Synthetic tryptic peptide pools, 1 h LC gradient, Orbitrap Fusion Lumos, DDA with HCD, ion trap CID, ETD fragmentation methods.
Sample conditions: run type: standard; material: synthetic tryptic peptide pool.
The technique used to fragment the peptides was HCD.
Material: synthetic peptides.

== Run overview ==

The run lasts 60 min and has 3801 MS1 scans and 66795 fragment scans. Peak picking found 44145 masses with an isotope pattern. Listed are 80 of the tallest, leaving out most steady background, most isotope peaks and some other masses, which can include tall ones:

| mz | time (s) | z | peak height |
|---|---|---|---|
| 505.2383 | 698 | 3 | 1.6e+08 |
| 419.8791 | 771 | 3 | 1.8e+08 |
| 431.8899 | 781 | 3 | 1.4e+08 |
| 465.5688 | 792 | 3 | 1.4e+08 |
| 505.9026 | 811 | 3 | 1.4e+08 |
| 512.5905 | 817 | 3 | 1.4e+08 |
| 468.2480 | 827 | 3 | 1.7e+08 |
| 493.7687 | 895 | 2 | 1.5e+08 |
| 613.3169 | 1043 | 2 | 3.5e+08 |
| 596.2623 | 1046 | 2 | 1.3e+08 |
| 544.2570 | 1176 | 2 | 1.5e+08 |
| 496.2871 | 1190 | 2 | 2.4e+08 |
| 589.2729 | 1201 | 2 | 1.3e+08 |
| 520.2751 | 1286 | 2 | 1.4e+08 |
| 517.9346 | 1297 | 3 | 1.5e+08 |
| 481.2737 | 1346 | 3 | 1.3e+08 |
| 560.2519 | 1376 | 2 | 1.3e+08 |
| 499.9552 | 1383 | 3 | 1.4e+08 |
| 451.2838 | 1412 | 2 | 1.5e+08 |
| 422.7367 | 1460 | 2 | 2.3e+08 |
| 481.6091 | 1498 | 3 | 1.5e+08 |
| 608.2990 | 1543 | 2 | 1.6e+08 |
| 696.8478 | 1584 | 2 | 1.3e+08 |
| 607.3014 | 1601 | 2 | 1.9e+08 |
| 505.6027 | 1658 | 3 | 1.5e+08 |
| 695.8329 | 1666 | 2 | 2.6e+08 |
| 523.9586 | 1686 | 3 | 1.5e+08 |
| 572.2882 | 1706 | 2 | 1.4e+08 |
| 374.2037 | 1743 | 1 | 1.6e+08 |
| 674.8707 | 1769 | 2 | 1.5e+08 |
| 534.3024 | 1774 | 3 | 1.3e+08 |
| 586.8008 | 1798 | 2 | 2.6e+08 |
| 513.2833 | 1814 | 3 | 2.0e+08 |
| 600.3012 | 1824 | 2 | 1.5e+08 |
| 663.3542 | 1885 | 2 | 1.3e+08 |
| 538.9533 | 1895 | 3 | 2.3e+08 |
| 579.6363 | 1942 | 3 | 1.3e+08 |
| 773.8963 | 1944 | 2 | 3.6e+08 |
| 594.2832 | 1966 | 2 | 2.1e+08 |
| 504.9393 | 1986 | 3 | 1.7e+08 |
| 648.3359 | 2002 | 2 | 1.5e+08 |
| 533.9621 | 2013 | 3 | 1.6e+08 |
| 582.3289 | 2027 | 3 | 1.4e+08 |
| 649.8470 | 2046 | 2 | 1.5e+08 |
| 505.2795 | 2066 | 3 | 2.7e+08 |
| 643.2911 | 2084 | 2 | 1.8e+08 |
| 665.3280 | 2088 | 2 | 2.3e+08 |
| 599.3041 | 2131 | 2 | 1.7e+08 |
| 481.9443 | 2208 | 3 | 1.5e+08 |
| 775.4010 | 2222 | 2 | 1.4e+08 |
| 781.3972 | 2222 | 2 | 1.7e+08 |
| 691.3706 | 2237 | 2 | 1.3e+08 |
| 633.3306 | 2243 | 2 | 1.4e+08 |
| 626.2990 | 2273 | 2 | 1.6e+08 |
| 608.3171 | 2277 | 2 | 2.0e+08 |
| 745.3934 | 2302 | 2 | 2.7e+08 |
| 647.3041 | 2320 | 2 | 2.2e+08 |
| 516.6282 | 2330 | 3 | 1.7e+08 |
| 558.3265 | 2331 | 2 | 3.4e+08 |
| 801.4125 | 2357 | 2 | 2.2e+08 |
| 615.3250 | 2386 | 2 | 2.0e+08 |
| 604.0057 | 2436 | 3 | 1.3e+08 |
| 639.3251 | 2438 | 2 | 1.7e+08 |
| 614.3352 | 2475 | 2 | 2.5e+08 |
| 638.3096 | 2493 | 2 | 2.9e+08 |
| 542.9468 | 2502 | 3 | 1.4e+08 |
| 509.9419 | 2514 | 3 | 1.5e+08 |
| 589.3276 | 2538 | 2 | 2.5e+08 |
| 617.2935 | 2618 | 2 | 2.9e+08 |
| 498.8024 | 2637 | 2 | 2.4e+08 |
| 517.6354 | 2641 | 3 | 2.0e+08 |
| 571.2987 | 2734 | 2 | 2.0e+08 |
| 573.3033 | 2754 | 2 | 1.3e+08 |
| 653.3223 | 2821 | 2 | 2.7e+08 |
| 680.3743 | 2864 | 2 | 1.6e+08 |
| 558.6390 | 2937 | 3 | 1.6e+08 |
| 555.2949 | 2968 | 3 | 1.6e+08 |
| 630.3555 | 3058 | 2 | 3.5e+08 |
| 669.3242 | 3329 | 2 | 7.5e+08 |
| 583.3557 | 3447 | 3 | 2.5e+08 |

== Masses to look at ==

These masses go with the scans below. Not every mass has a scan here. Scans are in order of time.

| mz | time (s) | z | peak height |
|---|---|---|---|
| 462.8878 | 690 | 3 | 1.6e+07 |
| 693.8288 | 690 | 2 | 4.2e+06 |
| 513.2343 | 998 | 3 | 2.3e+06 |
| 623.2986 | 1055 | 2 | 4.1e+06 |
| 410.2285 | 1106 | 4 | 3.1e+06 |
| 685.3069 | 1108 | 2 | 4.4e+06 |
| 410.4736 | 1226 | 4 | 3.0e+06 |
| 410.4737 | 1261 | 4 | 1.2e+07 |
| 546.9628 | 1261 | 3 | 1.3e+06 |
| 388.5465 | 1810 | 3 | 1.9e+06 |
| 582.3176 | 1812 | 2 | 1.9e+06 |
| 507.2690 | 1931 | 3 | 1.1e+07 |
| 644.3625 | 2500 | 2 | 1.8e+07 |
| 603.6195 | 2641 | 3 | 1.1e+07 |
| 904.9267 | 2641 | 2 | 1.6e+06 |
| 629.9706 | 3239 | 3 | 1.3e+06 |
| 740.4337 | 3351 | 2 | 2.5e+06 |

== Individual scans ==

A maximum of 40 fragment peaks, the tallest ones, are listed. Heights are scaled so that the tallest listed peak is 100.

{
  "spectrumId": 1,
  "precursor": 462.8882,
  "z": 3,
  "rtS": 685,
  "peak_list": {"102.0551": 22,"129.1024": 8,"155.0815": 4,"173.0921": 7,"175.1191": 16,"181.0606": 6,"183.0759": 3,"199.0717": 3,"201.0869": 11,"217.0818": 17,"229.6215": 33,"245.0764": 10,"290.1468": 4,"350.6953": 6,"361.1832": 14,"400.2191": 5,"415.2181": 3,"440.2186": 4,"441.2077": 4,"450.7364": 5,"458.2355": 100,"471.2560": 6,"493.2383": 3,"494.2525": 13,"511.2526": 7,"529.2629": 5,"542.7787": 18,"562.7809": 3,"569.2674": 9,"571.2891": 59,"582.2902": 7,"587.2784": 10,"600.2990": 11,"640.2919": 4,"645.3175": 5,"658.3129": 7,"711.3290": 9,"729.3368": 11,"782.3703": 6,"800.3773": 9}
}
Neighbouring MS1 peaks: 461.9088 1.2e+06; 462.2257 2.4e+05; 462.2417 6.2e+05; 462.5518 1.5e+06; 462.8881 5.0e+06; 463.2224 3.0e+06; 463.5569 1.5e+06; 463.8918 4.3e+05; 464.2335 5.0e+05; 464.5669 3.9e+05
Matched peaks:
  175.1191 y1
  290.1468 y2
  361.1832 y3
  458.2355 y4
  229.6215 y4(2+)
  587.2784 y5
  658.3129 y6
  201.0869 b2
  400.2191 b4
  471.2560 b5
  600.2990 b6
  729.3368 b7
  800.3773 b8
  440.2186 y4-H2O
  441.2077 y4-NH3
  569.2674 y5-H2O
  183.0759 b2-H2O
  582.2902 b6-H2O
  711.3290 b7-H2O
  782.3703 b8-H2O
  173.0921 a2
  102.0551 Imm-E
Hits:
- AEKAAEEAEPADR - 0.99

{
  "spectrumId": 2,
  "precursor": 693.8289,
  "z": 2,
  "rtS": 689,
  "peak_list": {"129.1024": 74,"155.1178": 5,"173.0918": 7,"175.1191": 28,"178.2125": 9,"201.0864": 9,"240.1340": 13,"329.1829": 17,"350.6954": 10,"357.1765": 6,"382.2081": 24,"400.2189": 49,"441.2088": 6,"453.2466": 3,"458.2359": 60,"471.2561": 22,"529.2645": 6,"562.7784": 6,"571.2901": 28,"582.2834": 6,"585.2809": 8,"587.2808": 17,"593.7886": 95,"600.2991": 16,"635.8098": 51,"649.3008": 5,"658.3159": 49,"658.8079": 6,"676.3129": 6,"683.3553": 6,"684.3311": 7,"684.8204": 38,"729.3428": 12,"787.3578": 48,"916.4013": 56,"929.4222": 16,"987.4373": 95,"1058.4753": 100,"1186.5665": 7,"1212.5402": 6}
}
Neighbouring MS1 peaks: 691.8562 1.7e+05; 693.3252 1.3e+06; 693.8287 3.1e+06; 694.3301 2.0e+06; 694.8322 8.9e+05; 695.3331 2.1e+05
Same neutral mass as scan 1, in a different charge state and at about the same time. The peaks in common include that scan's b4, b5, b6, b7, y1, y4, y5 and y6.
Matched peaks:
  175.1191 y1
  458.2359 y4
  587.2808 y5
  658.3159 y6
  787.3578 y7
  916.4013 y8
  987.4373 y9
  1058.4753 y10
  1186.5665 y11
  593.7886 y11(2+)
  201.0864 b2
  329.1829 b3
  400.2189 b4
  471.2561 b5
  600.2991 b6
  729.3428 b7
  929.4222 b9
  1212.5402 b12
  441.2088 y4-NH3
  585.2809 y11-NH3(2+)
  649.3008 y12-H2O(2+)
  382.2081 b4-H2O
  453.2466 b5-H2O
  582.2834 b6-H2O
  173.0918 a2
  684.8204 precursor-H2O(2+)
Hits:
- AEKAAEEAEPADR - 0.99

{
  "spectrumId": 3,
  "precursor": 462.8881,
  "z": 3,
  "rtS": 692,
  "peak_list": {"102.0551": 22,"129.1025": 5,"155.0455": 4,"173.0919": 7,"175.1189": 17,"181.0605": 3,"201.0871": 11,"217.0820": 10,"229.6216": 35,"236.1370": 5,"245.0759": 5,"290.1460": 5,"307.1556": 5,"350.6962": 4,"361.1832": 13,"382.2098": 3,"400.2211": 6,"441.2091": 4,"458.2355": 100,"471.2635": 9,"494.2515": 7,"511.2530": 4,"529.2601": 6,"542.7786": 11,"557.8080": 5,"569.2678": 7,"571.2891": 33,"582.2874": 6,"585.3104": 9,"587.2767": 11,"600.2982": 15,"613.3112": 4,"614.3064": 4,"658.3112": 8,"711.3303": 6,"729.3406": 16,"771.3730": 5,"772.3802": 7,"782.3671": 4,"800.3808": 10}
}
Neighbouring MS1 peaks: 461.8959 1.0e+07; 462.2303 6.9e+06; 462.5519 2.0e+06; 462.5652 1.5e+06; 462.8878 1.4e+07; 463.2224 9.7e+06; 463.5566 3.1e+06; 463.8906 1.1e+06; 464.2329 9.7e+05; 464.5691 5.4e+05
The same precursor as scan 1 and at about the same time. The peaks in common include that scan's b8, y1, y2, y3, y4, y4(2+), y5 and y6.
Matched peaks:
  175.1189 y1
  290.1460 y2
  361.1832 y3
  458.2355 y4
  229.6216 y4(2+)
  587.2767 y5
  658.3112 y6
  201.0871 b2
  400.2211 b4
  600.2982 b6
  729.3406 b7
  800.3808 b8
  441.2091 y4-NH3
  569.2678 y5-H2O
  382.2098 b4-H2O
  582.2874 b6-H2O
  711.3303 b7-H2O
  782.3671 b8-H2O
  173.0919 a2
  772.3802 a8
  102.0551 Imm-E
Hits:
- AEKAAEEAEPADR - 0.99

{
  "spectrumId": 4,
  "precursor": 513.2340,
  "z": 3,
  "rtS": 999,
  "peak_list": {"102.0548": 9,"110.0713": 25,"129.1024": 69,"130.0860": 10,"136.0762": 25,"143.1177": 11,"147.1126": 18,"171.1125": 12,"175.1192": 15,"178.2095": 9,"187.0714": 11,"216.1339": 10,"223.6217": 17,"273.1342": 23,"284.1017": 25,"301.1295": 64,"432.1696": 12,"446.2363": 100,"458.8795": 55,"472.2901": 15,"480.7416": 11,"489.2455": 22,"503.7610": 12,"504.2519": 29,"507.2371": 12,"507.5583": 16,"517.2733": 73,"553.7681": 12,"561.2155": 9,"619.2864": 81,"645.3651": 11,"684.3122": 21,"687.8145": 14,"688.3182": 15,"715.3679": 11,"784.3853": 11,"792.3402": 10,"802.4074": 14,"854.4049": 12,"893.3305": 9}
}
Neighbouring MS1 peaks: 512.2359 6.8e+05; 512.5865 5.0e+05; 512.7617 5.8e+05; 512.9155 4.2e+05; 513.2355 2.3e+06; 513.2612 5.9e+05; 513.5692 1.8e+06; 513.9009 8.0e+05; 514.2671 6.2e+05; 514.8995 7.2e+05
Matched peaks:
  175.1192 y1
  489.2455 y9(2+)
  507.2371 precursor-NH3(3+)
  102.0548 Imm-E
Hits:
- WMELDSEEALGTR picked at isotope +1 - 0.60
- GSPDVSASSDEPYAR - 0.10

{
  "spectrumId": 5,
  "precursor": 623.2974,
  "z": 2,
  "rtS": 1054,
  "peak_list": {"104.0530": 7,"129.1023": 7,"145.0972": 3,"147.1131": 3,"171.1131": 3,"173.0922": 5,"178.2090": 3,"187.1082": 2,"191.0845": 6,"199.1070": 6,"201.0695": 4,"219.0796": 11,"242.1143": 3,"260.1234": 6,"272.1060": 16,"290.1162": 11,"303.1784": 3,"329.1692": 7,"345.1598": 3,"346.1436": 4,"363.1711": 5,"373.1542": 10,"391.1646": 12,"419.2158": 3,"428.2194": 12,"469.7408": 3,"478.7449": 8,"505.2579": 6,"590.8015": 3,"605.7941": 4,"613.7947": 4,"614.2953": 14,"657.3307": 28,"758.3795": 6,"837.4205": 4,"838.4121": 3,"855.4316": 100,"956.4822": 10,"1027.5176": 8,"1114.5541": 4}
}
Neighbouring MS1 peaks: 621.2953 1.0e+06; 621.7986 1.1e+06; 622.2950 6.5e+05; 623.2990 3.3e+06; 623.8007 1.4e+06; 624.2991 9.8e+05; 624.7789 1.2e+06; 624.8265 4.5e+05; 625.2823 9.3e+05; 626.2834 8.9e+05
Matched peaks:
  303.1784 y3
  657.3307 y7
  329.1692 y7(2+)
  758.3795 y8
  855.4316 y9
  428.2194 y9(2+)
  956.4822 y10
  478.7449 y10(2+)
  1027.5176 y11
  1114.5541 y12
  219.0796 b2
  290.1162 b3
  391.1646 b4
  837.4205 y9-H2O
  838.4121 y9-NH3
  419.2158 y9-H2O(2+)
  469.7408 y10-H2O(2+)
  505.2579 y11-H2O(2+)
  201.0695 b2-H2O
  272.1060 b3-H2O
  373.1542 b4-H2O
  191.0845 a2
  363.1711 a4
  614.2953 precursor-H2O(2+)
  145.0972 int. AT-CO
  171.1131 int. TP-CO
  173.0922 int. AT
  199.1070 int. TP
  242.1143 int. SAT-H2O
  260.1234 int. SAT
  104.0530 Imm-M
Hits:
- MSATPTPAGEGAR - 0.99

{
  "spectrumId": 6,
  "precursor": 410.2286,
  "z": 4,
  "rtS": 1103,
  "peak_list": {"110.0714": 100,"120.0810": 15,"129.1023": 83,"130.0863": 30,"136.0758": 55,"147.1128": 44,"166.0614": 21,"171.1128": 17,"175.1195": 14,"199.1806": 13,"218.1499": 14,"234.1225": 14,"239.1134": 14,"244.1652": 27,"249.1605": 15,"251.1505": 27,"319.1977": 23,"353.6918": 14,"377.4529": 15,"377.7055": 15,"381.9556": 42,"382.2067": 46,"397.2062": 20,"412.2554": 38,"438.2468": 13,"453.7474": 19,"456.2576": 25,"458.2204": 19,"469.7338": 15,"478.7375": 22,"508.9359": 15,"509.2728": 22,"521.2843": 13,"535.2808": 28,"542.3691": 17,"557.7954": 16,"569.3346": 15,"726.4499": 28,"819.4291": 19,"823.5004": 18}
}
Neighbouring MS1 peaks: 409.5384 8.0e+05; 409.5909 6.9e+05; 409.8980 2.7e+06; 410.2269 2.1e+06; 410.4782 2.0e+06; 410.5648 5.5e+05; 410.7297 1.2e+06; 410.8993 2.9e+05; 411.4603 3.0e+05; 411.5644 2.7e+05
Matched peaks:
  147.1128 y1
  218.1499 y2
  319.1977 y3
  456.2576 y4
  569.3346 y5
  508.9359 y13(3+)
  381.9556 y13(4+)
  251.1505 b2
  353.6918 b6(2+)
  453.7474 b8(2+)
  535.2808 b9(2+)
  129.1023 y1-H2O
  130.0863 y1-NH3
  438.2468 y4-H2O
  171.1128 int. GL
  239.1134 int. HT
  110.0714 Imm-H
  136.0758 Imm-Y
  382.2067 y13(4+) isotope
  509.2728 y13(3+) isotope
Hits:
- IHQRNGLSYLHTAK - 0.99

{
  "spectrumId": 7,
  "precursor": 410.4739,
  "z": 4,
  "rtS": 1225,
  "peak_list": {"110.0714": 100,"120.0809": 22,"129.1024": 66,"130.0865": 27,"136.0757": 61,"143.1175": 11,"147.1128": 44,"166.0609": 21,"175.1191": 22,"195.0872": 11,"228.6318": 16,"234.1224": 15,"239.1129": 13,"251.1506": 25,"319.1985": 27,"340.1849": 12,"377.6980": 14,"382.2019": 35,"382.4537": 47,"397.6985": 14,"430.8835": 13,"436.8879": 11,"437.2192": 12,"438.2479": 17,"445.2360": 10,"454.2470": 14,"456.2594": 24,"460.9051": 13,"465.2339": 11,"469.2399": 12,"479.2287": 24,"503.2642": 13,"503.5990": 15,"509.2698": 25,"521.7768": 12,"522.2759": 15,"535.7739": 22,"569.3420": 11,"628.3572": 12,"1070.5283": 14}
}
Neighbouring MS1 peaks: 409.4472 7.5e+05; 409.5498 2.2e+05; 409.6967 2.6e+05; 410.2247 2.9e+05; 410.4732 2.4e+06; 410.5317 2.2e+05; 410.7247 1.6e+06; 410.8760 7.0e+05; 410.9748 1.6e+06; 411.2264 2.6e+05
Against scan 6, the neutral mass is about 0.98 Da heavier. Shared peaks include scan 6's b2, y1, y3, y4 and y5. Moved by the same mass, divided by the ion's charge: scan 6's b8(2+) to 454.2470, b9(2+) to 535.7739, y13(3+) to 509.2698, y13(4+) to 382.2019.
Matched peaks:
  147.1128 y1
  319.1985 y3
  456.2594 y4
  228.6318 y4(2+)
  569.3420 y5
  509.2698 y13(3+)
  382.2019 y13(4+)
  251.1506 b2
  454.2470 b8(2+)
  1070.5283 b9
  535.7739 b9(2+)
  129.1024 y1-H2O
  130.0865 y1-NH3
  438.2479 y4-H2O
  445.2360 b8-H2O(2+)
  239.1129 int. HT
  110.0714 Imm-H
  136.0757 Imm-Y
  382.4537 y13(4+) isotope
Hits:
- IHQRN[Deamidated]GLSYLHTAK - 0.90

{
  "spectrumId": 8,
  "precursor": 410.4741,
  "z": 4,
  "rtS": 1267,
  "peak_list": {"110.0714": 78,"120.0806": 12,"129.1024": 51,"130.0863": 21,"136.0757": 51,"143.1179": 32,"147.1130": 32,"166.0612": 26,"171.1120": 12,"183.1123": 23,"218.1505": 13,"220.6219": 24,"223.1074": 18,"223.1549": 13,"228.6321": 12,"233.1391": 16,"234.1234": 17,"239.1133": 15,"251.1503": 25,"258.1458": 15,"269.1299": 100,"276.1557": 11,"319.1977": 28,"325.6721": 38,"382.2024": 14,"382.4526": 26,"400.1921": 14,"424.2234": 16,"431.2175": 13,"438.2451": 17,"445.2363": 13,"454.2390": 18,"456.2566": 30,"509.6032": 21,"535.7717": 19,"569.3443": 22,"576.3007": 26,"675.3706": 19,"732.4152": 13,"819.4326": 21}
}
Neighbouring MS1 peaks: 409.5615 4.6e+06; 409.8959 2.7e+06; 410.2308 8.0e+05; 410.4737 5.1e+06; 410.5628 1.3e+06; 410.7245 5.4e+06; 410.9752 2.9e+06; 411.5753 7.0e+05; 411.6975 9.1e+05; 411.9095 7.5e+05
The same precursor as scan 7. Shared peaks include scan 7's b8(2+), b9(2+), y1, y3, y4, y4(2+), y5 and y13(4+).
Matched peaks:
  147.1130 y1
  218.1505 y2
  319.1977 y3
  456.2566 y4
  228.6321 y4(2+)
  569.3443 y5
  819.4326 y7
  382.2024 y13(4+)
  251.1503 b2
  325.6721 b5(2+)
  454.2390 b8(2+)
  535.7717 b9(2+)
  129.1024 y1-H2O
  130.0863 y1-NH3
  438.2451 y4-H2O
  233.1391 b2-H2O
  445.2363 b8-H2O(2+)
  223.1549 a2
  143.1179 int. GL-CO
  171.1120 int. GL
  239.1133 int. HT
  258.1458 int. GLS
  400.1921 int. QRN[Deamidated]
  110.0714 Imm-H
  136.0757 Imm-Y
Hits:
- IHQRN[Deamidated]GLSYLHTAK - 0.98

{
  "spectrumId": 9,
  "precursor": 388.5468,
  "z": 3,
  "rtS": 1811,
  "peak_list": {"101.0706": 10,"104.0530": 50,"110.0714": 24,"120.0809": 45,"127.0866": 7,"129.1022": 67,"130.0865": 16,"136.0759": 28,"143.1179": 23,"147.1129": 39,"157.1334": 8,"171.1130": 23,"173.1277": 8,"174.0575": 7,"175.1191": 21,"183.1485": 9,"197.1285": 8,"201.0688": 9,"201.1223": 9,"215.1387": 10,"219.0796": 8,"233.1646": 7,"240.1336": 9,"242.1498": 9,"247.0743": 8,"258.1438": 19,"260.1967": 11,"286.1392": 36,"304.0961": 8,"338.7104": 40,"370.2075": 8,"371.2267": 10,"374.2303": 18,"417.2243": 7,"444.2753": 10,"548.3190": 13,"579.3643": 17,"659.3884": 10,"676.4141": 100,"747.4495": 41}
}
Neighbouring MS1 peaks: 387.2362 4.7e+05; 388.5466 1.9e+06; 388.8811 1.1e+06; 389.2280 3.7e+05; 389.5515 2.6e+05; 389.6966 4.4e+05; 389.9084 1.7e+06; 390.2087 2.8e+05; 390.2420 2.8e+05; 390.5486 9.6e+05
Matched peaks:
  147.1129 y1
  260.1967 y2
  579.3643 y4
  676.4141 y5
  338.7104 y5(2+)
  747.4495 y6
  374.2303 y6(2+)
  247.0743 b2
  304.0961 b3
  129.1022 y1-H2O
  130.0865 y1-NH3
  659.3884 y5-NH3
  219.0796 a2
  143.1179 int. GL-CO
  171.1130 int. GL
  242.1498 int. GLA
  286.1392 int. DGL
  417.2243 int. PYR
  104.0530 Imm-M
  136.0759 Imm-Y
Hits:
- MDGLAPYRLK - 0.99

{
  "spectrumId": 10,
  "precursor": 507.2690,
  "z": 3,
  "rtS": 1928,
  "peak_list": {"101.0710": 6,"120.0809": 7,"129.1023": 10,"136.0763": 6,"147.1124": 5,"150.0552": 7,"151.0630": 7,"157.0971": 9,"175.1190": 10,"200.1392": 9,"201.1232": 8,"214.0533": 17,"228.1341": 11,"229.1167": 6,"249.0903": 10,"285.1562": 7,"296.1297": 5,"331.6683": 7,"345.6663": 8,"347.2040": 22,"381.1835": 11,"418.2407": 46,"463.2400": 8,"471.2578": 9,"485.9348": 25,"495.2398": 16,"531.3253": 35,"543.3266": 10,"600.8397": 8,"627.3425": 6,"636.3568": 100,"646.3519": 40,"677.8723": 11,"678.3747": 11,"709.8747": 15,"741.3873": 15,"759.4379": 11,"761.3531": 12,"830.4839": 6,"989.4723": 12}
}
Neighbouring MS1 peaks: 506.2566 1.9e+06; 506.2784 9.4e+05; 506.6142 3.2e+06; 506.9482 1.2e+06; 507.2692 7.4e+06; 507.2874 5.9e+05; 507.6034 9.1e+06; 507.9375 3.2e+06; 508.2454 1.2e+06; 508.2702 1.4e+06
Matched peaks:
  175.1190 y1
  347.2040 y3
  418.2407 y4
  531.3253 y5
  646.3519 y6
  759.4379 y7
  543.3266 y10(2+)
  600.8397 y11(2+)
  636.3568 y12(2+)
  709.8747 y13(2+)
  249.0903 b2
  296.1297 b5(2+)
  345.6663 b6(2+)
  381.1835 b7(2+)
  989.4723 b9
  495.2398 b9(2+)
  677.8723 y13-CH4SO(2+)
  485.9348 precursor-CH4SO(3+)
  201.1232 int. LD-CO
  229.1167 int. LD
  678.3747 y13-CH4SO(2+) isotope
Hits:
- TM[Oxidation]ADRVALDLATAR - 0.99

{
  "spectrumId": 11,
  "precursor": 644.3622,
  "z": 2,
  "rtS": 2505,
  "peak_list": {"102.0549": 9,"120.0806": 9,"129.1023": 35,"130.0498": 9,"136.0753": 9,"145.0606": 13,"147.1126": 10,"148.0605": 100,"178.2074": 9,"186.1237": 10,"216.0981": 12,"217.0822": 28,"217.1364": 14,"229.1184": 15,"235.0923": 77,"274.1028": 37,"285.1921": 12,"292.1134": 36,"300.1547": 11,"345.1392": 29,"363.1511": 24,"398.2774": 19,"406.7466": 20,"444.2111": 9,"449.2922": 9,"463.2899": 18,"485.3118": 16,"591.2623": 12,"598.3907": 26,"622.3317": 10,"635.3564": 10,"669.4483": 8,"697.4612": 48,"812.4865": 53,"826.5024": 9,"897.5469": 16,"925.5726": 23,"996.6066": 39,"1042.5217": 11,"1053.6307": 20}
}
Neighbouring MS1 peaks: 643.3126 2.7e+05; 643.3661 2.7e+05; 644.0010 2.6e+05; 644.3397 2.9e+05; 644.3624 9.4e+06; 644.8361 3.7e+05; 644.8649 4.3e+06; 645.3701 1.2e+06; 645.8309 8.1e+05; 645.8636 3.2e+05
Matched peaks:
  147.1126 y1
  897.5469 y8
  996.6066 y9
  1053.6307 y10
  812.4865 b8
  406.7466 b8(2+)
  129.1023 y1-H2O
  635.3564 precursor-H2O(2+)
  136.0753 Imm-Y
Hits:
- AYGVPVKPMTPK - 0.65

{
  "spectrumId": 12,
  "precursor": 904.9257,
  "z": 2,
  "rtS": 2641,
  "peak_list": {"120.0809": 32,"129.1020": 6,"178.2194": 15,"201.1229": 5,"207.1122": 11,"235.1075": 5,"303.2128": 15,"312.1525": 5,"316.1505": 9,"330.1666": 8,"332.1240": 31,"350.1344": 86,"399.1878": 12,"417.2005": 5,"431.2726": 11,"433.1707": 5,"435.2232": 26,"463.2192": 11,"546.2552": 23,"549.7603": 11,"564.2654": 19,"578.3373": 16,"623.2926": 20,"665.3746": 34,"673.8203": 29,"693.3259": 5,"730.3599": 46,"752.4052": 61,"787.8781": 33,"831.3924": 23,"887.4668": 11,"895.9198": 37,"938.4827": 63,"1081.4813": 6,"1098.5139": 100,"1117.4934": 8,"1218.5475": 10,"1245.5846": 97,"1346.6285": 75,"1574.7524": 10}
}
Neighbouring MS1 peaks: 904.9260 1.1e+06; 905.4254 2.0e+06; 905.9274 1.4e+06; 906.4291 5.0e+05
Matched peaks:
  303.2128 y2
  431.2726 y3
  578.3373 y4
  665.3746 y5
  752.4052 y6
  938.4827 y7
  1098.5139 y8
  549.7603 y8(2+)
  1245.5846 y9
  623.2926 y9(2+)
  1346.6285 y10
  673.8203 y10(2+)
  730.3599 y11(2+)
  1574.7524 y12
  787.8781 y12(2+)
  831.3924 y13(2+)
  235.1075 b2
  350.1344 b3
  463.2192 b4
  564.2654 b5
  129.1020 y1-H2O
  1081.4813 y8-NH3
  332.1240 b3-H2O
  546.2552 b5-H2O
  693.3259 b6-H2O
  207.1122 a2
  435.2232 a4
  895.9198 precursor-H2O(2+)
  312.1525 int. DLT-H2O
  316.1505 int. SDL
  330.1666 int. DLT
  417.2005 int. SDLT
  120.0809 Imm-F
Hits:
- FSDLTFC[Carbamidomethyl]WSSFQRK - 0.99

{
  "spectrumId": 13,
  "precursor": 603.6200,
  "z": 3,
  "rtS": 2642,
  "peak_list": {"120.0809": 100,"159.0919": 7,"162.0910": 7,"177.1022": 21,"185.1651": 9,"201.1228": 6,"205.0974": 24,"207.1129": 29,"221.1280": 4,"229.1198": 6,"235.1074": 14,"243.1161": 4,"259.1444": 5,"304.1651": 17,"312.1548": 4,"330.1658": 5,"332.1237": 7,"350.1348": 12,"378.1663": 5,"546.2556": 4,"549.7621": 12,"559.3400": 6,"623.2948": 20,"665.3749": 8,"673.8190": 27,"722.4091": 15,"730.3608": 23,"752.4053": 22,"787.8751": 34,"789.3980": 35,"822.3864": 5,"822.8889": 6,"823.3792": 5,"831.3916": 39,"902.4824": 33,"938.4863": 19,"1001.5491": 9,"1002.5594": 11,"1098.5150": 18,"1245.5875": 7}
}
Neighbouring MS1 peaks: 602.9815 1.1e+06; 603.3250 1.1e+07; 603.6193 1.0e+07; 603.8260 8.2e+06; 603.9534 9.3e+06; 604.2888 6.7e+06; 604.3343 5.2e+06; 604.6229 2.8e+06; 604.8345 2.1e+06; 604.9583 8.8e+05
The same neutral mass as scan 12, at another charge and at about the same time. Shared peaks include that scan's y8, y8(2+), y9, y9(2+), y10(2+), y11(2+), y12(2+) and y13(2+).
Matched peaks:
  665.3749 y5
  752.4053 y6
  938.4863 y7
  1098.5150 y8
  549.7621 y8(2+)
  1245.5875 y9
  623.2948 y9(2+)
  673.8190 y10(2+)
  730.3608 y11(2+)
  787.8751 y12(2+)
  831.3916 y13(2+)
  235.1074 b2
  350.1348 b3
  822.3864 y13-H2O(2+)
  332.1237 b3-H2O
  546.2556 b5-H2O
  207.1129 a2
  201.1228 int. DL-CO
  229.1198 int. DL
  312.1548 int. DLT-H2O
  330.1658 int. DLT
  120.0809 Imm-F
  159.0919 Imm-W
  822.8889 y13-H2O(2+) isotope
  823.3792 y13-H2O(2+) 2nd isotope
Hits:
- FSDLTFC[Carbamidomethyl]WSSFQRK - 0.99

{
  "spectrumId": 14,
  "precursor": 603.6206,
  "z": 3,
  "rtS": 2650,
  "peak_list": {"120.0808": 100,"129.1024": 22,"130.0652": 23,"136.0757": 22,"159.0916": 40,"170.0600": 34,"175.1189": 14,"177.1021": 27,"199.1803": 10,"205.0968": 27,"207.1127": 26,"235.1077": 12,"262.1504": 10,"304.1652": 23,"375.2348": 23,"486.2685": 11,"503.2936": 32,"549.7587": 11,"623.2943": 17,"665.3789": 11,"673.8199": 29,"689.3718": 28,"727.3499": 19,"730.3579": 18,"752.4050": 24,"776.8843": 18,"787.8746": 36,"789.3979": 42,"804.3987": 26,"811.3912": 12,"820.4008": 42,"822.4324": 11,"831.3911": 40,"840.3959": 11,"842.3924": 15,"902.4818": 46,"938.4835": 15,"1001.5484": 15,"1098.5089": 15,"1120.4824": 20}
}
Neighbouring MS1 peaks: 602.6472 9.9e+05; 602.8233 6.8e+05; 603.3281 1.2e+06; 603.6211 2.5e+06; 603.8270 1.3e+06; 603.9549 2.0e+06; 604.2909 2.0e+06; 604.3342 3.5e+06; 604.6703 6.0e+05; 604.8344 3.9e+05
Same precursor as scan 13 and at about the same time. Shared peaks include that scan's y7, y8, y8(2+), y9(2+), y10(2+), y11(2+), y12(2+) and y13(2+).
Matched peaks:
  665.3789 y5
  752.4050 y6
  938.4835 y7
  1098.5089 y8
  549.7587 y8(2+)
  623.2943 y9(2+)
  673.8199 y10(2+)
  730.3579 y11(2+)
  787.8746 y12(2+)
  831.3911 y13(2+)
  235.1077 b2
  129.1024 y1-H2O
  207.1127 a2
  120.0808 Imm-F
  159.0916 Imm-W
Hits:
- FSDLTFC[Carbamidomethyl]WSSFQRK - 0.99

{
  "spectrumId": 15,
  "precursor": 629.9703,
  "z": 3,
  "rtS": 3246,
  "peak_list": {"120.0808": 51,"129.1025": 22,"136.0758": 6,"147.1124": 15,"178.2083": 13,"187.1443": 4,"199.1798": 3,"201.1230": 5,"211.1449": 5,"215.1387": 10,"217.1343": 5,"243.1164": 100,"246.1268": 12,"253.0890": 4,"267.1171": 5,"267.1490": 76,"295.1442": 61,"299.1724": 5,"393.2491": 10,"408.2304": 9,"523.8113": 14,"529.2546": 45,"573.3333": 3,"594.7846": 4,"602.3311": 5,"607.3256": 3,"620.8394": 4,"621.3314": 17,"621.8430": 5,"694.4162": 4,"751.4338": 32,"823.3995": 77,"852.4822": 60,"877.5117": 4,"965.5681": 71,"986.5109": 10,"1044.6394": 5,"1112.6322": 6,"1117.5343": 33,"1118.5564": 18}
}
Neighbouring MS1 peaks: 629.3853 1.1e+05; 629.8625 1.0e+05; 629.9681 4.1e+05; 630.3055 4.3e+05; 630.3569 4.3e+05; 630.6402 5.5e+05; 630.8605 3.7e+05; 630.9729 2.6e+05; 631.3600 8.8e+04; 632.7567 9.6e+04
Matched peaks: no assignments
Hits: no confident match

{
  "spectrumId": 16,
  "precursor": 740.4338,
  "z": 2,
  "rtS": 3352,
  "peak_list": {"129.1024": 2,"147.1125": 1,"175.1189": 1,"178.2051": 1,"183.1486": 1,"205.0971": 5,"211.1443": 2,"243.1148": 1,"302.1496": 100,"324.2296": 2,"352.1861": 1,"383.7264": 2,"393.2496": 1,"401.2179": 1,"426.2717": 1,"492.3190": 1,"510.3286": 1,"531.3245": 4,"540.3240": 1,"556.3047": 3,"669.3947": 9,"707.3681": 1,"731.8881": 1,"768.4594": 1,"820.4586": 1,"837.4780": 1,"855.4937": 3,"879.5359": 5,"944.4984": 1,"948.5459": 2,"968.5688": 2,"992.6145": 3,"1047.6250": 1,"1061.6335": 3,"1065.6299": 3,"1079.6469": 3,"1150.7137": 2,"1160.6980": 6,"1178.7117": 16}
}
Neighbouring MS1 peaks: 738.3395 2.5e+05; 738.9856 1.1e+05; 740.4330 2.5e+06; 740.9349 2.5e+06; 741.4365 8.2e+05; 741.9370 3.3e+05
Matched peaks:
  205.0971 y1
  302.1496 y2
  401.2179 y3
  556.3047 b5
  669.3947 b6
  383.7264 b7(2+)
  879.5359 b8
  992.6145 b9
  1079.6469 b10
  540.3240 b10(2+)
  1178.7117 b11
  1061.6335 b10-H2O
  531.3245 b10-H2O(2+)
  1160.6980 b11-H2O
  1150.7137 a11
  183.1486 int. LP-CO
  211.1443 int. LP
  324.2296 int. LPI
  510.3286 int. PILSV
Hits:
- LGEKQLPILSVPW - 0.99

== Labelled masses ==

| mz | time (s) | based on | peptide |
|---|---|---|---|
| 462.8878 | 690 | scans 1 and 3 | AEKAAEEAEPADR |
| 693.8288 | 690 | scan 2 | AEKAAEEAEPADR |
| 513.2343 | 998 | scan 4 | WMELDSEEALGTR picked at isotope +1 (uncertain) |
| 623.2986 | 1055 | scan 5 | MSATPTPAGEGAR |
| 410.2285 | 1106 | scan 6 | IHQRNGLSYLHTAK |
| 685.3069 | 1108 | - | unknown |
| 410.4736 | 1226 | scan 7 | IHQRN[Deamidated]GLSYLHTAK |
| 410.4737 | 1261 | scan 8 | IHQRN[Deamidated]GLSYLHTAK |
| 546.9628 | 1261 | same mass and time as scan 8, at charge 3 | IHQRN[Deamidated]GLSYLHTAK |
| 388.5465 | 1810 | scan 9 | MDGLAPYRLK |
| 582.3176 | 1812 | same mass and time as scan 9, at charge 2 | MDGLAPYRLK |
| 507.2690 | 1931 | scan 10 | TM[Oxidation]ADRVALDLATAR |
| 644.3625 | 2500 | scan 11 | AYGVPVKPMTPK (uncertain) |
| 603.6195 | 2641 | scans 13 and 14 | FSDLTFC[Carbamidomethyl]WSSFQRK |
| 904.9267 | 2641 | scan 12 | FSDLTFC[Carbamidomethyl]WSSFQRK |
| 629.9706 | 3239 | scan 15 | unknown |
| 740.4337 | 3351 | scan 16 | LGEKQLPILSVPW |